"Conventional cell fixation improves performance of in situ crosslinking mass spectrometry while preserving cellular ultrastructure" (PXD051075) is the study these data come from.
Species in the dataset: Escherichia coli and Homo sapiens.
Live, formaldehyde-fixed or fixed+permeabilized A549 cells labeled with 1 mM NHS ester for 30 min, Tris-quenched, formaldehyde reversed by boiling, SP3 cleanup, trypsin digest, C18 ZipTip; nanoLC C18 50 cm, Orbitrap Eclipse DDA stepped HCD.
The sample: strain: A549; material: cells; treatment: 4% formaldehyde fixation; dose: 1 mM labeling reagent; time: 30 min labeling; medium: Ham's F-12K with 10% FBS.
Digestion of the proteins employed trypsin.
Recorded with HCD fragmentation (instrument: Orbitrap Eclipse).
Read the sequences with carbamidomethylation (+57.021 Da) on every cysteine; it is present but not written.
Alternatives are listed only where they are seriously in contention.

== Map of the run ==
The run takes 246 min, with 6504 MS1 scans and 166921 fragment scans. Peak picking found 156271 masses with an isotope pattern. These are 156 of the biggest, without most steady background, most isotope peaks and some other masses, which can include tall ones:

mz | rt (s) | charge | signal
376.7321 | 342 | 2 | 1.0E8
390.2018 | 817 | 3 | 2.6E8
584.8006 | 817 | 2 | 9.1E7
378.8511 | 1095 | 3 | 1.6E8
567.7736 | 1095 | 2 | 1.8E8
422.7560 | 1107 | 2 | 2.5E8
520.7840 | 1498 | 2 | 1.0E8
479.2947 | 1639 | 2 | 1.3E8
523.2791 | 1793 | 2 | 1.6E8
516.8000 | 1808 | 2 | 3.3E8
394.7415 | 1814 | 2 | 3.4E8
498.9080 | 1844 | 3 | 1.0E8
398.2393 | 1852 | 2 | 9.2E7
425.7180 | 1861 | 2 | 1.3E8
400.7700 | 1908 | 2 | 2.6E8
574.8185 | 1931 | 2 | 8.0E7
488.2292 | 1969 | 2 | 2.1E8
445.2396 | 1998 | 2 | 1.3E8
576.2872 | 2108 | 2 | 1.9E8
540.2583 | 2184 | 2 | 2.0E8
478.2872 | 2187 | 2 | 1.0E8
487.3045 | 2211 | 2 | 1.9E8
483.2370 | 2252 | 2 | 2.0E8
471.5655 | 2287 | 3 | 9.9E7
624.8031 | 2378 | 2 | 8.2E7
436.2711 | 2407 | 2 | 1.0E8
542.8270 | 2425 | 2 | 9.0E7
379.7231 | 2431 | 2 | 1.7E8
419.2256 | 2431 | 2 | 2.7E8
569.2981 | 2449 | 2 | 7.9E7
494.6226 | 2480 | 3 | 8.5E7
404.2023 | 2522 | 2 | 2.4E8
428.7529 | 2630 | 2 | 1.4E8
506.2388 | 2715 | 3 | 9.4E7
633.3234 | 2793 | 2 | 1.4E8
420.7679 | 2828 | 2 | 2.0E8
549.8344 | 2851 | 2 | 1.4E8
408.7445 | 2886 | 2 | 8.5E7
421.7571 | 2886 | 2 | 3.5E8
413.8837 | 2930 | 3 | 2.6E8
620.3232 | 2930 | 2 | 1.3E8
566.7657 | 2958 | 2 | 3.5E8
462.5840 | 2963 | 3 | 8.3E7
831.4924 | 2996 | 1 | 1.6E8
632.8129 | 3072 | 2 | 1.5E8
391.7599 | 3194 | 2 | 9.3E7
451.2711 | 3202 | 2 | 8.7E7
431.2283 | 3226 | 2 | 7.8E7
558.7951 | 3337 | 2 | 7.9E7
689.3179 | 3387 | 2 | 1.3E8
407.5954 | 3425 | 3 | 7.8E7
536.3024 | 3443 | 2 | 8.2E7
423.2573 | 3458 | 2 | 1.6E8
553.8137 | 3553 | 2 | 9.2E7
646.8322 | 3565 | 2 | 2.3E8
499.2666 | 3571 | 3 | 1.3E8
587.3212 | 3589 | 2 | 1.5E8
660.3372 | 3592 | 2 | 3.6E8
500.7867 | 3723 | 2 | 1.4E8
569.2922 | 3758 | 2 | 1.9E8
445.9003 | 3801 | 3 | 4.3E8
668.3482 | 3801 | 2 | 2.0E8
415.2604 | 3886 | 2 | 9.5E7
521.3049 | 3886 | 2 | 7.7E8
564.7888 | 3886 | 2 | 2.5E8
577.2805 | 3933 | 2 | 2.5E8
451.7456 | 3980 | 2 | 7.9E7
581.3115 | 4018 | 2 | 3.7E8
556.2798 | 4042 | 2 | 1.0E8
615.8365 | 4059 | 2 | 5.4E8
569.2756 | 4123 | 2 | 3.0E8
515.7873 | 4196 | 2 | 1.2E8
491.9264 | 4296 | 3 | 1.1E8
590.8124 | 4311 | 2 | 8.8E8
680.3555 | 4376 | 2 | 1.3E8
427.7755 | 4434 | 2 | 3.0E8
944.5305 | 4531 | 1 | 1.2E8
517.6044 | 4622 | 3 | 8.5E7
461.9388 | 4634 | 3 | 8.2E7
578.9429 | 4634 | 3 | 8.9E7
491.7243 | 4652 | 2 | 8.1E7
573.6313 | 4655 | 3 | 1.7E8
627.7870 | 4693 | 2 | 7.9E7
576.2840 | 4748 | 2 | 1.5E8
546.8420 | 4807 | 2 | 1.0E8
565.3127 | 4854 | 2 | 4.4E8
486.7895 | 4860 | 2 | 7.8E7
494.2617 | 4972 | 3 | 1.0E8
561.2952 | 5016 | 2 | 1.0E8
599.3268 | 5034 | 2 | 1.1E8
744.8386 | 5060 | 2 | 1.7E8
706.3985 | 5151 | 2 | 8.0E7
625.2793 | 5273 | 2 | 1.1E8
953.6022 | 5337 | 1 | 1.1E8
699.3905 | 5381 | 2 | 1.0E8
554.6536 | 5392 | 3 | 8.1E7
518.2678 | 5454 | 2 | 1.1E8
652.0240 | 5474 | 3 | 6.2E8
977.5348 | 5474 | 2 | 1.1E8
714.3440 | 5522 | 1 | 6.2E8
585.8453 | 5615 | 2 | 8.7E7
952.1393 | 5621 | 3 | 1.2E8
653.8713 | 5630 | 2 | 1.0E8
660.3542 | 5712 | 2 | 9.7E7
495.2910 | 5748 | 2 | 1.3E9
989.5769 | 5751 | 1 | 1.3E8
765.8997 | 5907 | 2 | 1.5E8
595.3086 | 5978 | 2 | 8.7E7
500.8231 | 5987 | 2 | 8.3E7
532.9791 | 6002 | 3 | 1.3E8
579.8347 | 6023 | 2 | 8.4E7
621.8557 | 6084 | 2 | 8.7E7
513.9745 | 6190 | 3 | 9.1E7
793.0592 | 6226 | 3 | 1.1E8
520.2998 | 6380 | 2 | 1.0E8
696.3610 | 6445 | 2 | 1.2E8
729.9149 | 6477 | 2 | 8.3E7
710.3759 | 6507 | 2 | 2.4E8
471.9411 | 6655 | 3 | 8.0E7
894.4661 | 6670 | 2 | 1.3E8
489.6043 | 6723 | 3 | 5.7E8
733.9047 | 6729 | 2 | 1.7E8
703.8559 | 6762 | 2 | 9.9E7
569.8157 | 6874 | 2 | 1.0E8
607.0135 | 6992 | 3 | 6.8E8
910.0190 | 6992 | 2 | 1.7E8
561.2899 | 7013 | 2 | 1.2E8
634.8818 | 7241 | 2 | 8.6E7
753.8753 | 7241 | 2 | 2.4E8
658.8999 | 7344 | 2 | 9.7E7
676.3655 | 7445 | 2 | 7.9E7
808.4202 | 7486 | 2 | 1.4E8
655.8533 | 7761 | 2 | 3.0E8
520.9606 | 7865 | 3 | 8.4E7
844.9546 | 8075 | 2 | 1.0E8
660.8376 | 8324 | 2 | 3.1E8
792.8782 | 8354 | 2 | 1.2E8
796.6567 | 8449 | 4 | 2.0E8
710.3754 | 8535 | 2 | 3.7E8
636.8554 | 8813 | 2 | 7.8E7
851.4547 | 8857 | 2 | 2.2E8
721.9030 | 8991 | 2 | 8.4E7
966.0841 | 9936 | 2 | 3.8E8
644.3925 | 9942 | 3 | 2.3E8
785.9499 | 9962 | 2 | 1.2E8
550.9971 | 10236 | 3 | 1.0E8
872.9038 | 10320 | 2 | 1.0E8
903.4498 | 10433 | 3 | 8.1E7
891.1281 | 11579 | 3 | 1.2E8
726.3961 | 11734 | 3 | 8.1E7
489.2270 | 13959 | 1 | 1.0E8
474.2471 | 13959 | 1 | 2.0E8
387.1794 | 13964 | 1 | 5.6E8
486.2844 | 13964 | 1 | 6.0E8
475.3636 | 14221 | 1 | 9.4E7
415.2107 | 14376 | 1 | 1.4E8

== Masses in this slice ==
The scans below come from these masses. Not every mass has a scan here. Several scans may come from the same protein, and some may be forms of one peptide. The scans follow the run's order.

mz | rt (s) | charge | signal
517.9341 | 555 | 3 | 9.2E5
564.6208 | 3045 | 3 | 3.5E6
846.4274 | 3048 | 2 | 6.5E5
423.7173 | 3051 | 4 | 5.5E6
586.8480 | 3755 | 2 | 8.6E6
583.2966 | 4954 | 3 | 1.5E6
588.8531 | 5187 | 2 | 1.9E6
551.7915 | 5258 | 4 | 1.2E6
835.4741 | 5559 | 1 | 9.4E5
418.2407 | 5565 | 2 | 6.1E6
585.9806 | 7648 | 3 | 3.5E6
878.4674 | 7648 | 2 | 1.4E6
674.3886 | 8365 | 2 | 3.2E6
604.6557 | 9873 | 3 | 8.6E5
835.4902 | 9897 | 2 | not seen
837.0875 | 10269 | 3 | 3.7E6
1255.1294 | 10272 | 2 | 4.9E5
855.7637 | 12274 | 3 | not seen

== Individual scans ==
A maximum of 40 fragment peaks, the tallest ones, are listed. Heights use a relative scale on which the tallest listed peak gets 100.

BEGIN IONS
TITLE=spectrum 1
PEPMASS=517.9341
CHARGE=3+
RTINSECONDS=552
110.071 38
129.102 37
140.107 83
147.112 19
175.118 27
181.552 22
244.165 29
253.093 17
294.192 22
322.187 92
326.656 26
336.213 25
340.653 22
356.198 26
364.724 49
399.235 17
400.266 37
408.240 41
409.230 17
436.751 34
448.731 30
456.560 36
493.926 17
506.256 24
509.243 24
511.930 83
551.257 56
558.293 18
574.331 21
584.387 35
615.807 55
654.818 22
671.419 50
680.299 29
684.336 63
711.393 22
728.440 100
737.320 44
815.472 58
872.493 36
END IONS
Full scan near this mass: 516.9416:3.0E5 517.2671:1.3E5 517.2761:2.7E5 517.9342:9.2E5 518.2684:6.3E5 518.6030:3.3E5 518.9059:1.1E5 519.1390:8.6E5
Peak annotations: 147.11 y(1) | 244.17 y(2) | 400.27 y(3) | 584.39 y(4) | 671.42 y(5) | 336.21 y(5) 2+ | 728.44 y(6) | 364.72 y(6) 2+ | 815.47 y(7) | 408.24 y(7) 2+ | 872.49 y(8) | 436.75 y(8) 2+ | 558.29 y(10) 2+ | 615.81 y(11) 2+ | 684.34 y(12) 2+ | 456.56 y(12) 3+ | 322.19 b(2) | 551.26 b(4) | 680.30 b(5) | 340.65 b(5) 2+ | 737.32 b(6) | 654.82 b(11) 2+ | 129.10 y(1)-H2O | 399.24 y(7)-H2O 2+ | 294.19 a(2) | 511.93 parent-H2O 3+ | 253.09 int HD | 110.07 imm H
Peptide candidates: {"K[+56.0262]HDNEGSGSK[+56.0262]RPK": 0.55, "[+56.0262]-KHDNEGSGSK[+56.0262]RPK": 0.30}
Too few site-determining ions to place the modification firmly.
From: X-ray repair cross-complementing protein 6 (XRCC6, P12956)

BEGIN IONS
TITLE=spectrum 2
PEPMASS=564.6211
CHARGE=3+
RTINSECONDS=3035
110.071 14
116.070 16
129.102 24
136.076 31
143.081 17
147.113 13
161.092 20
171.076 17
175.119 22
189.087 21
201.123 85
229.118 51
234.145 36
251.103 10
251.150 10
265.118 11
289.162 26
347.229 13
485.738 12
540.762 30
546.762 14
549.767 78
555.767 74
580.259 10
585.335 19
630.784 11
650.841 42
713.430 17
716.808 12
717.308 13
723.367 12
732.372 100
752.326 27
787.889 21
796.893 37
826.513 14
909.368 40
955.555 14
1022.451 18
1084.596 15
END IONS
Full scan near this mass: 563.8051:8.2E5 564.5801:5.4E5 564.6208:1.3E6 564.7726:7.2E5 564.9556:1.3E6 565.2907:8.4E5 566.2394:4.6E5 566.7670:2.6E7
Peak annotations: 147.11 y(1) | 234.15 y(2) | 347.23 y(3) | 585.34 y(5) | 713.43 y(6) | 826.51 y(7) | 955.56 y(8) | 1084.60 y(9) | 650.84 y(11) 2+ | 732.37 y(12) 2+ | 796.89 y(13) 2+ | 229.12 b(2) | 129.10 y(1)-H2O | 723.37 y(12)-H2O 2+ | 787.89 y(13)-H2O 2+ | 201.12 a(2) | 251.10 int YS | 251.15 int HI | 110.07 imm H | 136.08 imm Y
Peptide candidates: {"VEYSEEELKTHISK": 0.99}
From: X-ray repair cross-complementing protein 6 (XRCC6, P12956)

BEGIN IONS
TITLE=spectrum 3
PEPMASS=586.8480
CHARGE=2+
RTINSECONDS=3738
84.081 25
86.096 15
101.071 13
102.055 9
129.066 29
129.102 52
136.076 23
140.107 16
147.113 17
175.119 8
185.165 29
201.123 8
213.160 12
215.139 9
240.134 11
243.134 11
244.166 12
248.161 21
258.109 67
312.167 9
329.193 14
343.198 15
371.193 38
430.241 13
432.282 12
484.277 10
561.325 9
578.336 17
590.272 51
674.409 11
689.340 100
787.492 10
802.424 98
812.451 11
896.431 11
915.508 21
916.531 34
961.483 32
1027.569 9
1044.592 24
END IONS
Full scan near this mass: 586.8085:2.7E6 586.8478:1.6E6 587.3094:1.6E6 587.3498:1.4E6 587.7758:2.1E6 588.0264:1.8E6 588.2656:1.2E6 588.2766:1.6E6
Peak annotations: 147.11 y(1) | 248.16 y(2) | 432.28 y(4) | 561.33 y(5) | 674.41 y(6) | 787.49 y(7) | 916.53 y(8) | 1044.59 y(9) | 812.45 b(7) | 129.10 y(1)-H2O | 329.19 y(6)-NH3 2+ | 1027.57 y(9)-NH3 | 240.13 b(2)-NH3 | 578.34 parent-NH3 2+ | 371.19 int QEL | 484.28 int QELL | 84.08 imm K-NH3 | 86.10 imm L/I | 101.07 imm Q | 102.06 imm E
Peptide candidates: {"KQELLEALTK": 0.99}
From: X-ray repair cross-complementing protein 6 (XRCC6, P12956)

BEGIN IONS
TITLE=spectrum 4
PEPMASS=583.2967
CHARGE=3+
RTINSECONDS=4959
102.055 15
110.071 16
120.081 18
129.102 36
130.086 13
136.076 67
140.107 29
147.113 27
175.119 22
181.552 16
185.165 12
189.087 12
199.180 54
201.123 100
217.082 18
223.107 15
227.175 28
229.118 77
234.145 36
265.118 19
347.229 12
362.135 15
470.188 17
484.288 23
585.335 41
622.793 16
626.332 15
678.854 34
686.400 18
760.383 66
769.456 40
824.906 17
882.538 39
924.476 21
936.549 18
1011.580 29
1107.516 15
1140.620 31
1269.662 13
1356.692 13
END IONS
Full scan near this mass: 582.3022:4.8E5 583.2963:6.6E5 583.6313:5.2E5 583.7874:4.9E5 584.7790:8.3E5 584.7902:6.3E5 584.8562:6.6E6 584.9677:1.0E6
Compared with scan 2, the neutral mass is about 56.03 Da heavier. The peaks in common include that scan's b(2), y(1), y(2), y(3) and y(5). Moved by the same mass, divided by the ion's charge: scan 2's y(6) to 769.46, y(7) to 882.54, y(8) to 1011.58, y(9) to 1140.62, y(11) 2+ to 678.85.
Peak annotations: 147.11 y(1) | 234.15 y(2) | 347.23 y(3) | 484.29 y(4) | 585.34 y(5) | 769.46 y(6) | 882.54 y(7) | 1011.58 y(8) | 1140.62 y(9) | 1269.66 y(10) | 1356.69 y(11) | 678.85 y(11) 2+ | 760.38 y(12) 2+ | 824.91 y(13) 2+ | 229.12 b(2) | 129.10 y(1)-H2O | 130.09 y(1)-NH3 | 626.33 y(10)-H2O 2+ | 201.12 a(2) | 189.09 int SE-CO | 217.08 int SE | 102.06 imm E | 110.07 imm H | 136.08 imm Y
Peptide candidates: {"VEYSEEELK[+56.0262]THISK": 0.90}
From: X-ray repair cross-complementing protein 6 (XRCC6, P12956)

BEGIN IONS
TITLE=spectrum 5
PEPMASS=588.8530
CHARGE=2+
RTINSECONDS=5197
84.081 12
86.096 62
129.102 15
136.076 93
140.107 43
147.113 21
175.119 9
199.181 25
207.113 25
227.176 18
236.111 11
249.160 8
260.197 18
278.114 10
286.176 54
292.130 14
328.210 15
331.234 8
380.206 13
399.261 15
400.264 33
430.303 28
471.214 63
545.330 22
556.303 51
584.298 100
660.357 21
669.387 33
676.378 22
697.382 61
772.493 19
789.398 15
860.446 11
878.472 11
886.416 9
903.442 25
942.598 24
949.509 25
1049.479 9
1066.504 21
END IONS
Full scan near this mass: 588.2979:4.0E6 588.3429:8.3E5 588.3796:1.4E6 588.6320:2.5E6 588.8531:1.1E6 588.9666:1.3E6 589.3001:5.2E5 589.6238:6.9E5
Peak annotations: 147.11 y(1) | 331.23 y(2) | 772.49 y(6) | 942.60 y(8) | 292.13 b(3) | 129.10 y(1)-H2O | 286.18 y(5)-NH3 2+ | 207.11 a(2) | 84.08 imm K-NH3 | 86.10 imm L/I | 136.08 imm Y
Peptide candidates: {"AYGLK[+56.0262]SGLK[+56.0262]K": 0.90}
From: X-ray repair cross-complementing protein 6 (XRCC6, P12956)

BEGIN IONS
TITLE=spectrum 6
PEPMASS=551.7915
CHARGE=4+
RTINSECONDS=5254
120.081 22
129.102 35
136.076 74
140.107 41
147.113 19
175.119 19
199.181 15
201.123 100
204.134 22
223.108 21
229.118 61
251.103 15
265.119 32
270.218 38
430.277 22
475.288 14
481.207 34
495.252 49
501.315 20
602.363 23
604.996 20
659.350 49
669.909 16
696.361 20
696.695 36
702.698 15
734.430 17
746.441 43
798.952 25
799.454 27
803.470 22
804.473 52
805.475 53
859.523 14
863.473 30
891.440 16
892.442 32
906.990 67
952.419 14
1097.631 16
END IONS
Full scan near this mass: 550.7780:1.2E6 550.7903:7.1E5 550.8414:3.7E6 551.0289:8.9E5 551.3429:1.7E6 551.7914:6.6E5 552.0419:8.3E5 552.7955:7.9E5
Relative to scan 4, the neutral mass is about 456.27 Da heavier. The peaks in common include that scan's b(2) and y(1). Moved by the same mass, divided by the ion's charge: that scan's y(11) 2+ to 906.99 (y(16) 2+ here).
Peak annotations: 147.11 y(1) | 204.13 y(2) | 475.29 y(5) | 746.44 y(7) | 859.52 y(8) | 1097.63 y(10) | 669.91 y(12) 2+ | 734.43 y(13) 2+ | 798.95 y(14) 2+ | 863.47 y(15) 2+ | 906.99 y(16) 2+ | 605.00 y(16) 3+ | 659.35 y(17) 3+ | 229.12 b(2) | 129.10 y(1)-H2O | 201.12 a(2) | 223.11 int YS-CO | 251.10 int YS | 136.08 imm Y | 799.45 y(14) 2+ isotope
Peptide candidates: {"VEYSEEELKTHISK[+56.0262]GTLGK": 0.85, "anything else": 0.15}
From: X-ray repair cross-complementing protein 6 (XRCC6, P12956)

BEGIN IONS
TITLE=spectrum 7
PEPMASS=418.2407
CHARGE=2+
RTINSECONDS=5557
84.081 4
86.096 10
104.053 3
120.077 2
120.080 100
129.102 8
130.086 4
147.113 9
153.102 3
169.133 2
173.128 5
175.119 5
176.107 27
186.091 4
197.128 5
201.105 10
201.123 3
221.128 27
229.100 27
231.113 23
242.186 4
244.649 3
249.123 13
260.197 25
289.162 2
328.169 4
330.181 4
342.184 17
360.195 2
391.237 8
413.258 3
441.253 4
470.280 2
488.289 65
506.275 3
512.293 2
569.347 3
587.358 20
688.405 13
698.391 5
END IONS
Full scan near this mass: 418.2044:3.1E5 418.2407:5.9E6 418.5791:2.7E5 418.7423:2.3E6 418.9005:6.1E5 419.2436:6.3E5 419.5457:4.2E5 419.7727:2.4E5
Peak annotations: 147.11 y(1) | 260.20 y(2) | 391.24 y(3) | 488.29 y(4) | 244.65 y(4) 2+ | 587.36 y(5) | 688.41 y(6) | 249.12 b(2) | 129.10 y(1)-H2O | 130.09 y(1)-NH3 | 242.19 y(2)-H2O | 470.28 y(4)-H2O | 231.11 b(2)-H2O | 330.18 b(3)-H2O | 221.13 a(2) | 169.13 int VP-CO | 173.13 int TV-CO | 197.13 int VP | 201.11 int PM-CO | 201.12 int TV | 229.10 int PM | 328.17 int VPM | 342.18 int PML | 441.25 int VPML | 84.08 imm K-NH3 | 86.10 imm L/I | 104.05 imm M | 120.08 imm F
Peptide candidates: {"FTVPMLK": 0.99}
From: X-ray repair cross-complementing protein 6 (XRCC6, P12956)

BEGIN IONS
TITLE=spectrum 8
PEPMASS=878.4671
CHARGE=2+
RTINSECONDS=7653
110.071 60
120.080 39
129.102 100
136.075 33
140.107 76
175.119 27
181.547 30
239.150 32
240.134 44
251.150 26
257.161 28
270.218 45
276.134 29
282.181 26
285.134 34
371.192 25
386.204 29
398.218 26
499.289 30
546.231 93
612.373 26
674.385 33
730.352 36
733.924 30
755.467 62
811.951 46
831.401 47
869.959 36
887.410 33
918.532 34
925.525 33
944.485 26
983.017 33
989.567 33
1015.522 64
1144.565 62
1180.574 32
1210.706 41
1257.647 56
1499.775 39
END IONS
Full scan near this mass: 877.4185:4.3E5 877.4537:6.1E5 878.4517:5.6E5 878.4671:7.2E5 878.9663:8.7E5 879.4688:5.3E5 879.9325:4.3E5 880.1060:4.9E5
Compared with scan 3, this peptide measures about 583.24 Da heavier. Shifted by that mass: that scan's y(1) to 730.35 (y(5) here), y(2) to 831.40 (y(6) here), y(4) to 1015.52 (y(8) here), y(5) to 1144.57 (y(9) here), y(6) to 1257.65 (y(10) here).
Peak annotations: 546.23 y(4) | 730.35 y(5) | 831.40 y(6) | 944.49 y(7) | 1015.52 y(8) | 1144.57 y(9) | 1257.65 y(10) | 1499.78 y(12) | 257.16 b(2) | 386.20 b(3) | 499.29 b(4) | 612.37 b(5) | 1210.71 b(10) | 674.39 b(11) 2+ | 811.95 b(13) 2+ | 239.15 b(2)-H2O | 240.13 b(2)-NH3 | 398.22 b(7)-NH3 2+ | 869.96 parent-NH3 2+ | 276.13 int FQ | 285.13 int HF | 371.19 int QEL | 110.07 imm H | 120.08 imm F
Peptide candidates: {"KQELLEALTK[+56.0262]HFQD": 0.90}
From: X-ray repair cross-complementing protein 6 (XRCC6, P12956)

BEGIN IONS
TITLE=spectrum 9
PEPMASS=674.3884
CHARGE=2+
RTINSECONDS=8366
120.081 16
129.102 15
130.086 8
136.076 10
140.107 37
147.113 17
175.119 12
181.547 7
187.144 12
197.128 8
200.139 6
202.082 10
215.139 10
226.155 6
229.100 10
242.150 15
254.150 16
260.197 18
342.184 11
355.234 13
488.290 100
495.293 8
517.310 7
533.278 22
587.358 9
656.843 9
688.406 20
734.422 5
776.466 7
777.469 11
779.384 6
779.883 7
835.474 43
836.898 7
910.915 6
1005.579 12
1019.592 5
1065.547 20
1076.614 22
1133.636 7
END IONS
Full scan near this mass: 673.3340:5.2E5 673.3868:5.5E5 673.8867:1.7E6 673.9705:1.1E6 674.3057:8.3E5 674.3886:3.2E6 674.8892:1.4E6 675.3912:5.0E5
Against scan 7, this peptide measures about 512.30 Da heavier. Recurring here: that scan's y(1), y(2), y(4), y(5) and y(6).
Peak annotations: 147.11 y(1) | 260.20 y(2) | 488.29 y(4) | 587.36 y(5) | 688.41 y(6) | 835.47 y(7) | 1019.59 y(8) | 1076.61 y(9) | 129.10 y(1)-H2O | 130.09 y(1)-NH3 | 254.15 b(3)-H2O | 495.29 b(5)-H2O | 187.14 int TL-CO | 197.13 int VP | 215.14 int TL | 229.10 int PM | 242.15 int GK[+56.0262] | 342.18 int PML | 355.23 int LGK[+56.0262] | 120.08 imm F
Peptide candidates: {"GTLGK[+56.0262]FTVPMLK": 0.90}
From: X-ray repair cross-complementing protein 6 (XRCC6, P12956)

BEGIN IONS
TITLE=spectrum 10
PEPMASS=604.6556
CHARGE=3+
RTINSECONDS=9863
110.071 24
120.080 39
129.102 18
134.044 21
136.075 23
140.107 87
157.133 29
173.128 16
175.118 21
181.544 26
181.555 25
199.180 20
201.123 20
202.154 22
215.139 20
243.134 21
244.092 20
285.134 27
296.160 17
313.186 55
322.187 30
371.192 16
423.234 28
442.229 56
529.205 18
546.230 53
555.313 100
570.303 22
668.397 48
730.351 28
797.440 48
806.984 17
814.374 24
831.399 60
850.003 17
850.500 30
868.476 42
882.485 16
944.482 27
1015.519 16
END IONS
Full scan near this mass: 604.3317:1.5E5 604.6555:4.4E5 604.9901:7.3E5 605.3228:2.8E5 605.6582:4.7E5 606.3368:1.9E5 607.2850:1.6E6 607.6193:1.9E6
Relative to scan 8, this peptide measures about 56.03 Da heavier. Shared peaks include scan 8's y(4), y(5), y(6), y(7) and y(8). Moved by the same mass: scan 8's b(2) to 313.19, b(3) to 442.23, b(4) to 555.31, b(5) to 668.40.
Peak annotations: 134.04 y(1) | 546.23 y(4) | 730.35 y(5) | 831.40 y(6) | 944.48 y(7) | 1015.52 y(8) | 313.19 b(2) | 442.23 b(3) | 555.31 b(4) | 668.40 b(5) | 797.44 b(6) | 868.48 b(7) | 244.09 y(2)-H2O | 529.21 y(4)-NH3 | 814.37 y(6)-NH3 | 296.16 b(2)-NH3 | 157.13 a(1) | 215.14 int LT | 243.13 int EL | 285.13 int HF | 322.19 int K[+56.0262]H | 371.19 int QEL | 423.23 int TK[+56.0262]H | 570.30 int TK[+56.0262]HF | 110.07 imm H | 120.08 imm F
Peptide candidates: {"K[+56.0262]QELLEALTK[+56.0262]HFQD": 0.65, "[+56.0262]-KQELLEALTK[+56.0262]HFQD": 0.20}
Too few site-determining ions to place the modification firmly.
From: X-ray repair cross-complementing protein 6 (XRCC6, P12956)

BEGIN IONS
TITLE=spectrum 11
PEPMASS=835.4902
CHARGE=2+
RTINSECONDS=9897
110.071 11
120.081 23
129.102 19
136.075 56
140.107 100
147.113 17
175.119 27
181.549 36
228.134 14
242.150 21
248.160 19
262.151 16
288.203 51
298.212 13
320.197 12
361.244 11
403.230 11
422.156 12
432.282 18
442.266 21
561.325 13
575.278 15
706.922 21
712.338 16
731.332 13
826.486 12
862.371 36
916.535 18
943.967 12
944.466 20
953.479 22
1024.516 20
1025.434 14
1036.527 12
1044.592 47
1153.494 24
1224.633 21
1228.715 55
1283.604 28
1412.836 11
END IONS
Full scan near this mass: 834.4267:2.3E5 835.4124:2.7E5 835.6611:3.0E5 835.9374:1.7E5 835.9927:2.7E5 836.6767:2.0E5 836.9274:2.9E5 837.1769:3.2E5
Compared with scan 3, the neutral mass is about 497.28 Da heavier. Recurring here: scan 3's y(1), y(2), y(4), y(5), y(8) and y(9).
Peak annotations: 147.11 y(1) | 248.16 y(2) | 361.24 y(3) | 432.28 y(4) | 561.33 y(5) | 916.54 y(8) | 1044.59 y(9) | 1228.72 y(10) | 1412.84 y(11) | 706.92 y(11) 2+ | 442.27 b(4) | 129.10 y(1)-H2O | 826.49 parent-H2O 2+
Peptide candidates: {"SGLK[+56.0262]K[+56.0262]QELLEALTK": 0.90}
From: X-ray repair cross-complementing protein 6 (XRCC6, P12956)

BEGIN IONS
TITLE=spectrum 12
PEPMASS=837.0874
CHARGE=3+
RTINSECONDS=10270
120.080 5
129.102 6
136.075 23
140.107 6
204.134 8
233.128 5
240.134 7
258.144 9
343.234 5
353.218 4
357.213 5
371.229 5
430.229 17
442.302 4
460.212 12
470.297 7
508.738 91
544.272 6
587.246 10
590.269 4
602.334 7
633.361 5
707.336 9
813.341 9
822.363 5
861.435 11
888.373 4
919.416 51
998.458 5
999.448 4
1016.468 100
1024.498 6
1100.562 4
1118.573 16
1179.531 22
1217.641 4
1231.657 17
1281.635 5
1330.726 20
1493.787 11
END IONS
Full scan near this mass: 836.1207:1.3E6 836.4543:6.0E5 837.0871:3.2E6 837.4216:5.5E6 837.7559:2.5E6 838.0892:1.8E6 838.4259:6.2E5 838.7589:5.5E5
Peak annotations: 204.13 y(2) | 430.23 y(4) | 544.27 y(5) | 707.34 y(6) | 822.36 y(7) | 919.42 y(8) | 460.21 y(8) 2+ | 1016.47 y(9) | 508.74 y(9) 2+ | 1179.53 y(10) | 590.27 y(10) 2+ | 258.14 b(3) | 371.23 b(4) | 470.30 b(5) | 861.44 b(8) | 1118.57 b(10) | 1231.66 b(11) | 1330.73 b(12) | 1493.79 b(13) | 129.10 y(1)-H2O | 998.46 y(9)-H2O | 999.45 y(9)-NH3 | 240.13 b(3)-H2O | 353.22 b(4)-H2O | 1100.56 b(10)-H2O | 343.23 a(4) | 442.30 a(5) | 357.21 int GSLV | 587.25 int PPDYN | 120.08 imm F | 136.08 imm Y
Peptide candidates: {"LGSLVDEFKELVYPPDYNPEGK": 0.99}
From: X-ray repair cross-complementing protein 6 (XRCC6, P12956)

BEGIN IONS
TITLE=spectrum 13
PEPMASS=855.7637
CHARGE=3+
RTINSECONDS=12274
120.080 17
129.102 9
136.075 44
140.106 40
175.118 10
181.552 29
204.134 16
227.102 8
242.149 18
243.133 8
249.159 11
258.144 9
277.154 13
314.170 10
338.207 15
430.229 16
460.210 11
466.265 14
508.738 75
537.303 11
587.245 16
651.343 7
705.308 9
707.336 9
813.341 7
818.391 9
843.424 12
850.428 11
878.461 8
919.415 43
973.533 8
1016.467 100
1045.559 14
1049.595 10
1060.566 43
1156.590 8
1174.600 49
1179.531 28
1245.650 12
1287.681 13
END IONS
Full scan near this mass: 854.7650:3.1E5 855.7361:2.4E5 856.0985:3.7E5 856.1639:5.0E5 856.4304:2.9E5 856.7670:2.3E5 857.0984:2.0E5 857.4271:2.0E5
Peak annotations: 204.13 y(2) | 430.23 y(4) | 707.34 y(6) | 919.42 y(8) | 460.21 y(8) 2+ | 1016.47 y(9) | 508.74 y(9) 2+ | 1179.53 y(10) | 258.14 b(3) | 1045.56 b(9) | 1174.60 b(10) | 1287.68 b(11) | 129.10 y(1)-H2O | 843.42 b(8)-H2O | 1156.59 b(10)-H2O | 227.10 int PE | 243.13 int EL | 314.17 int K[+56.0262]E | 587.25 int PPDYN | 120.08 imm F | 136.08 imm Y
Peptide candidates: {"LGSLVDEFK[+56.0262]ELVYPPDYNPEGK": 0.40, "anything else": 0.60}
From: X-ray repair cross-complementing protein 6 (XRCC6, P12956), if the peptide is right

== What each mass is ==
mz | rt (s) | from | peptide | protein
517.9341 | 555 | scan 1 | K[+56.0262]HDNEGSGSK[+56.0262]RPK (site uncertain) | XRCC6
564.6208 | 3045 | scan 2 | VEYSEEELKTHISK | XRCC6
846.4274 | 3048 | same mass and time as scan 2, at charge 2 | VEYSEEELKTHISK | XRCC6
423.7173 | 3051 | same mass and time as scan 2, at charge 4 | VEYSEEELKTHISK | XRCC6
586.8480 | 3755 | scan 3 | KQELLEALTK | XRCC6
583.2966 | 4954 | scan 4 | VEYSEEELK[+56.0262]THISK | XRCC6
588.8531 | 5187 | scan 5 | AYGLK[+56.0262]SGLK[+56.0262]K | XRCC6
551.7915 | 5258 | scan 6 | VEYSEEELKTHISK[+56.0262]GTLGK | XRCC6
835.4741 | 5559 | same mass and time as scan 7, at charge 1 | FTVPMLK | XRCC6
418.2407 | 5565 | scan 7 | FTVPMLK | XRCC6
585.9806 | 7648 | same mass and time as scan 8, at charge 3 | KQELLEALTK[+56.0262]HFQD | XRCC6
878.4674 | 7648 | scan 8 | KQELLEALTK[+56.0262]HFQD | XRCC6
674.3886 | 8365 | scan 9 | GTLGK[+56.0262]FTVPMLK | XRCC6
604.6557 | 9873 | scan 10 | K[+56.0262]QELLEALTK[+56.0262]HFQD (site uncertain) | XRCC6
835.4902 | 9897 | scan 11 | SGLK[+56.0262]K[+56.0262]QELLEALTK | XRCC6
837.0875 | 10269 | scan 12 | LGSLVDEFKELVYPPDYNPEGK | XRCC6
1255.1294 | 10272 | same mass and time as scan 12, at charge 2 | LGSLVDEFKELVYPPDYNPEGK | XRCC6
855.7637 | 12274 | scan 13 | LGSLVDEFK[+56.0262]ELVYPPDYNPEGK (only a guess) | XRCC6, if the peptide is right

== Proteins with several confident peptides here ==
- Scans 1, 2, 3, 4, 5, 6, 7, 8, 9, 10, 11 and 12: 10 peptides of X-ray repair cross-complementing protein 6 (XRCC6, P12956). These scans cover residues 518-539, 544-582 and 587-609 of its 609 residues. Scan 13 may belong here too.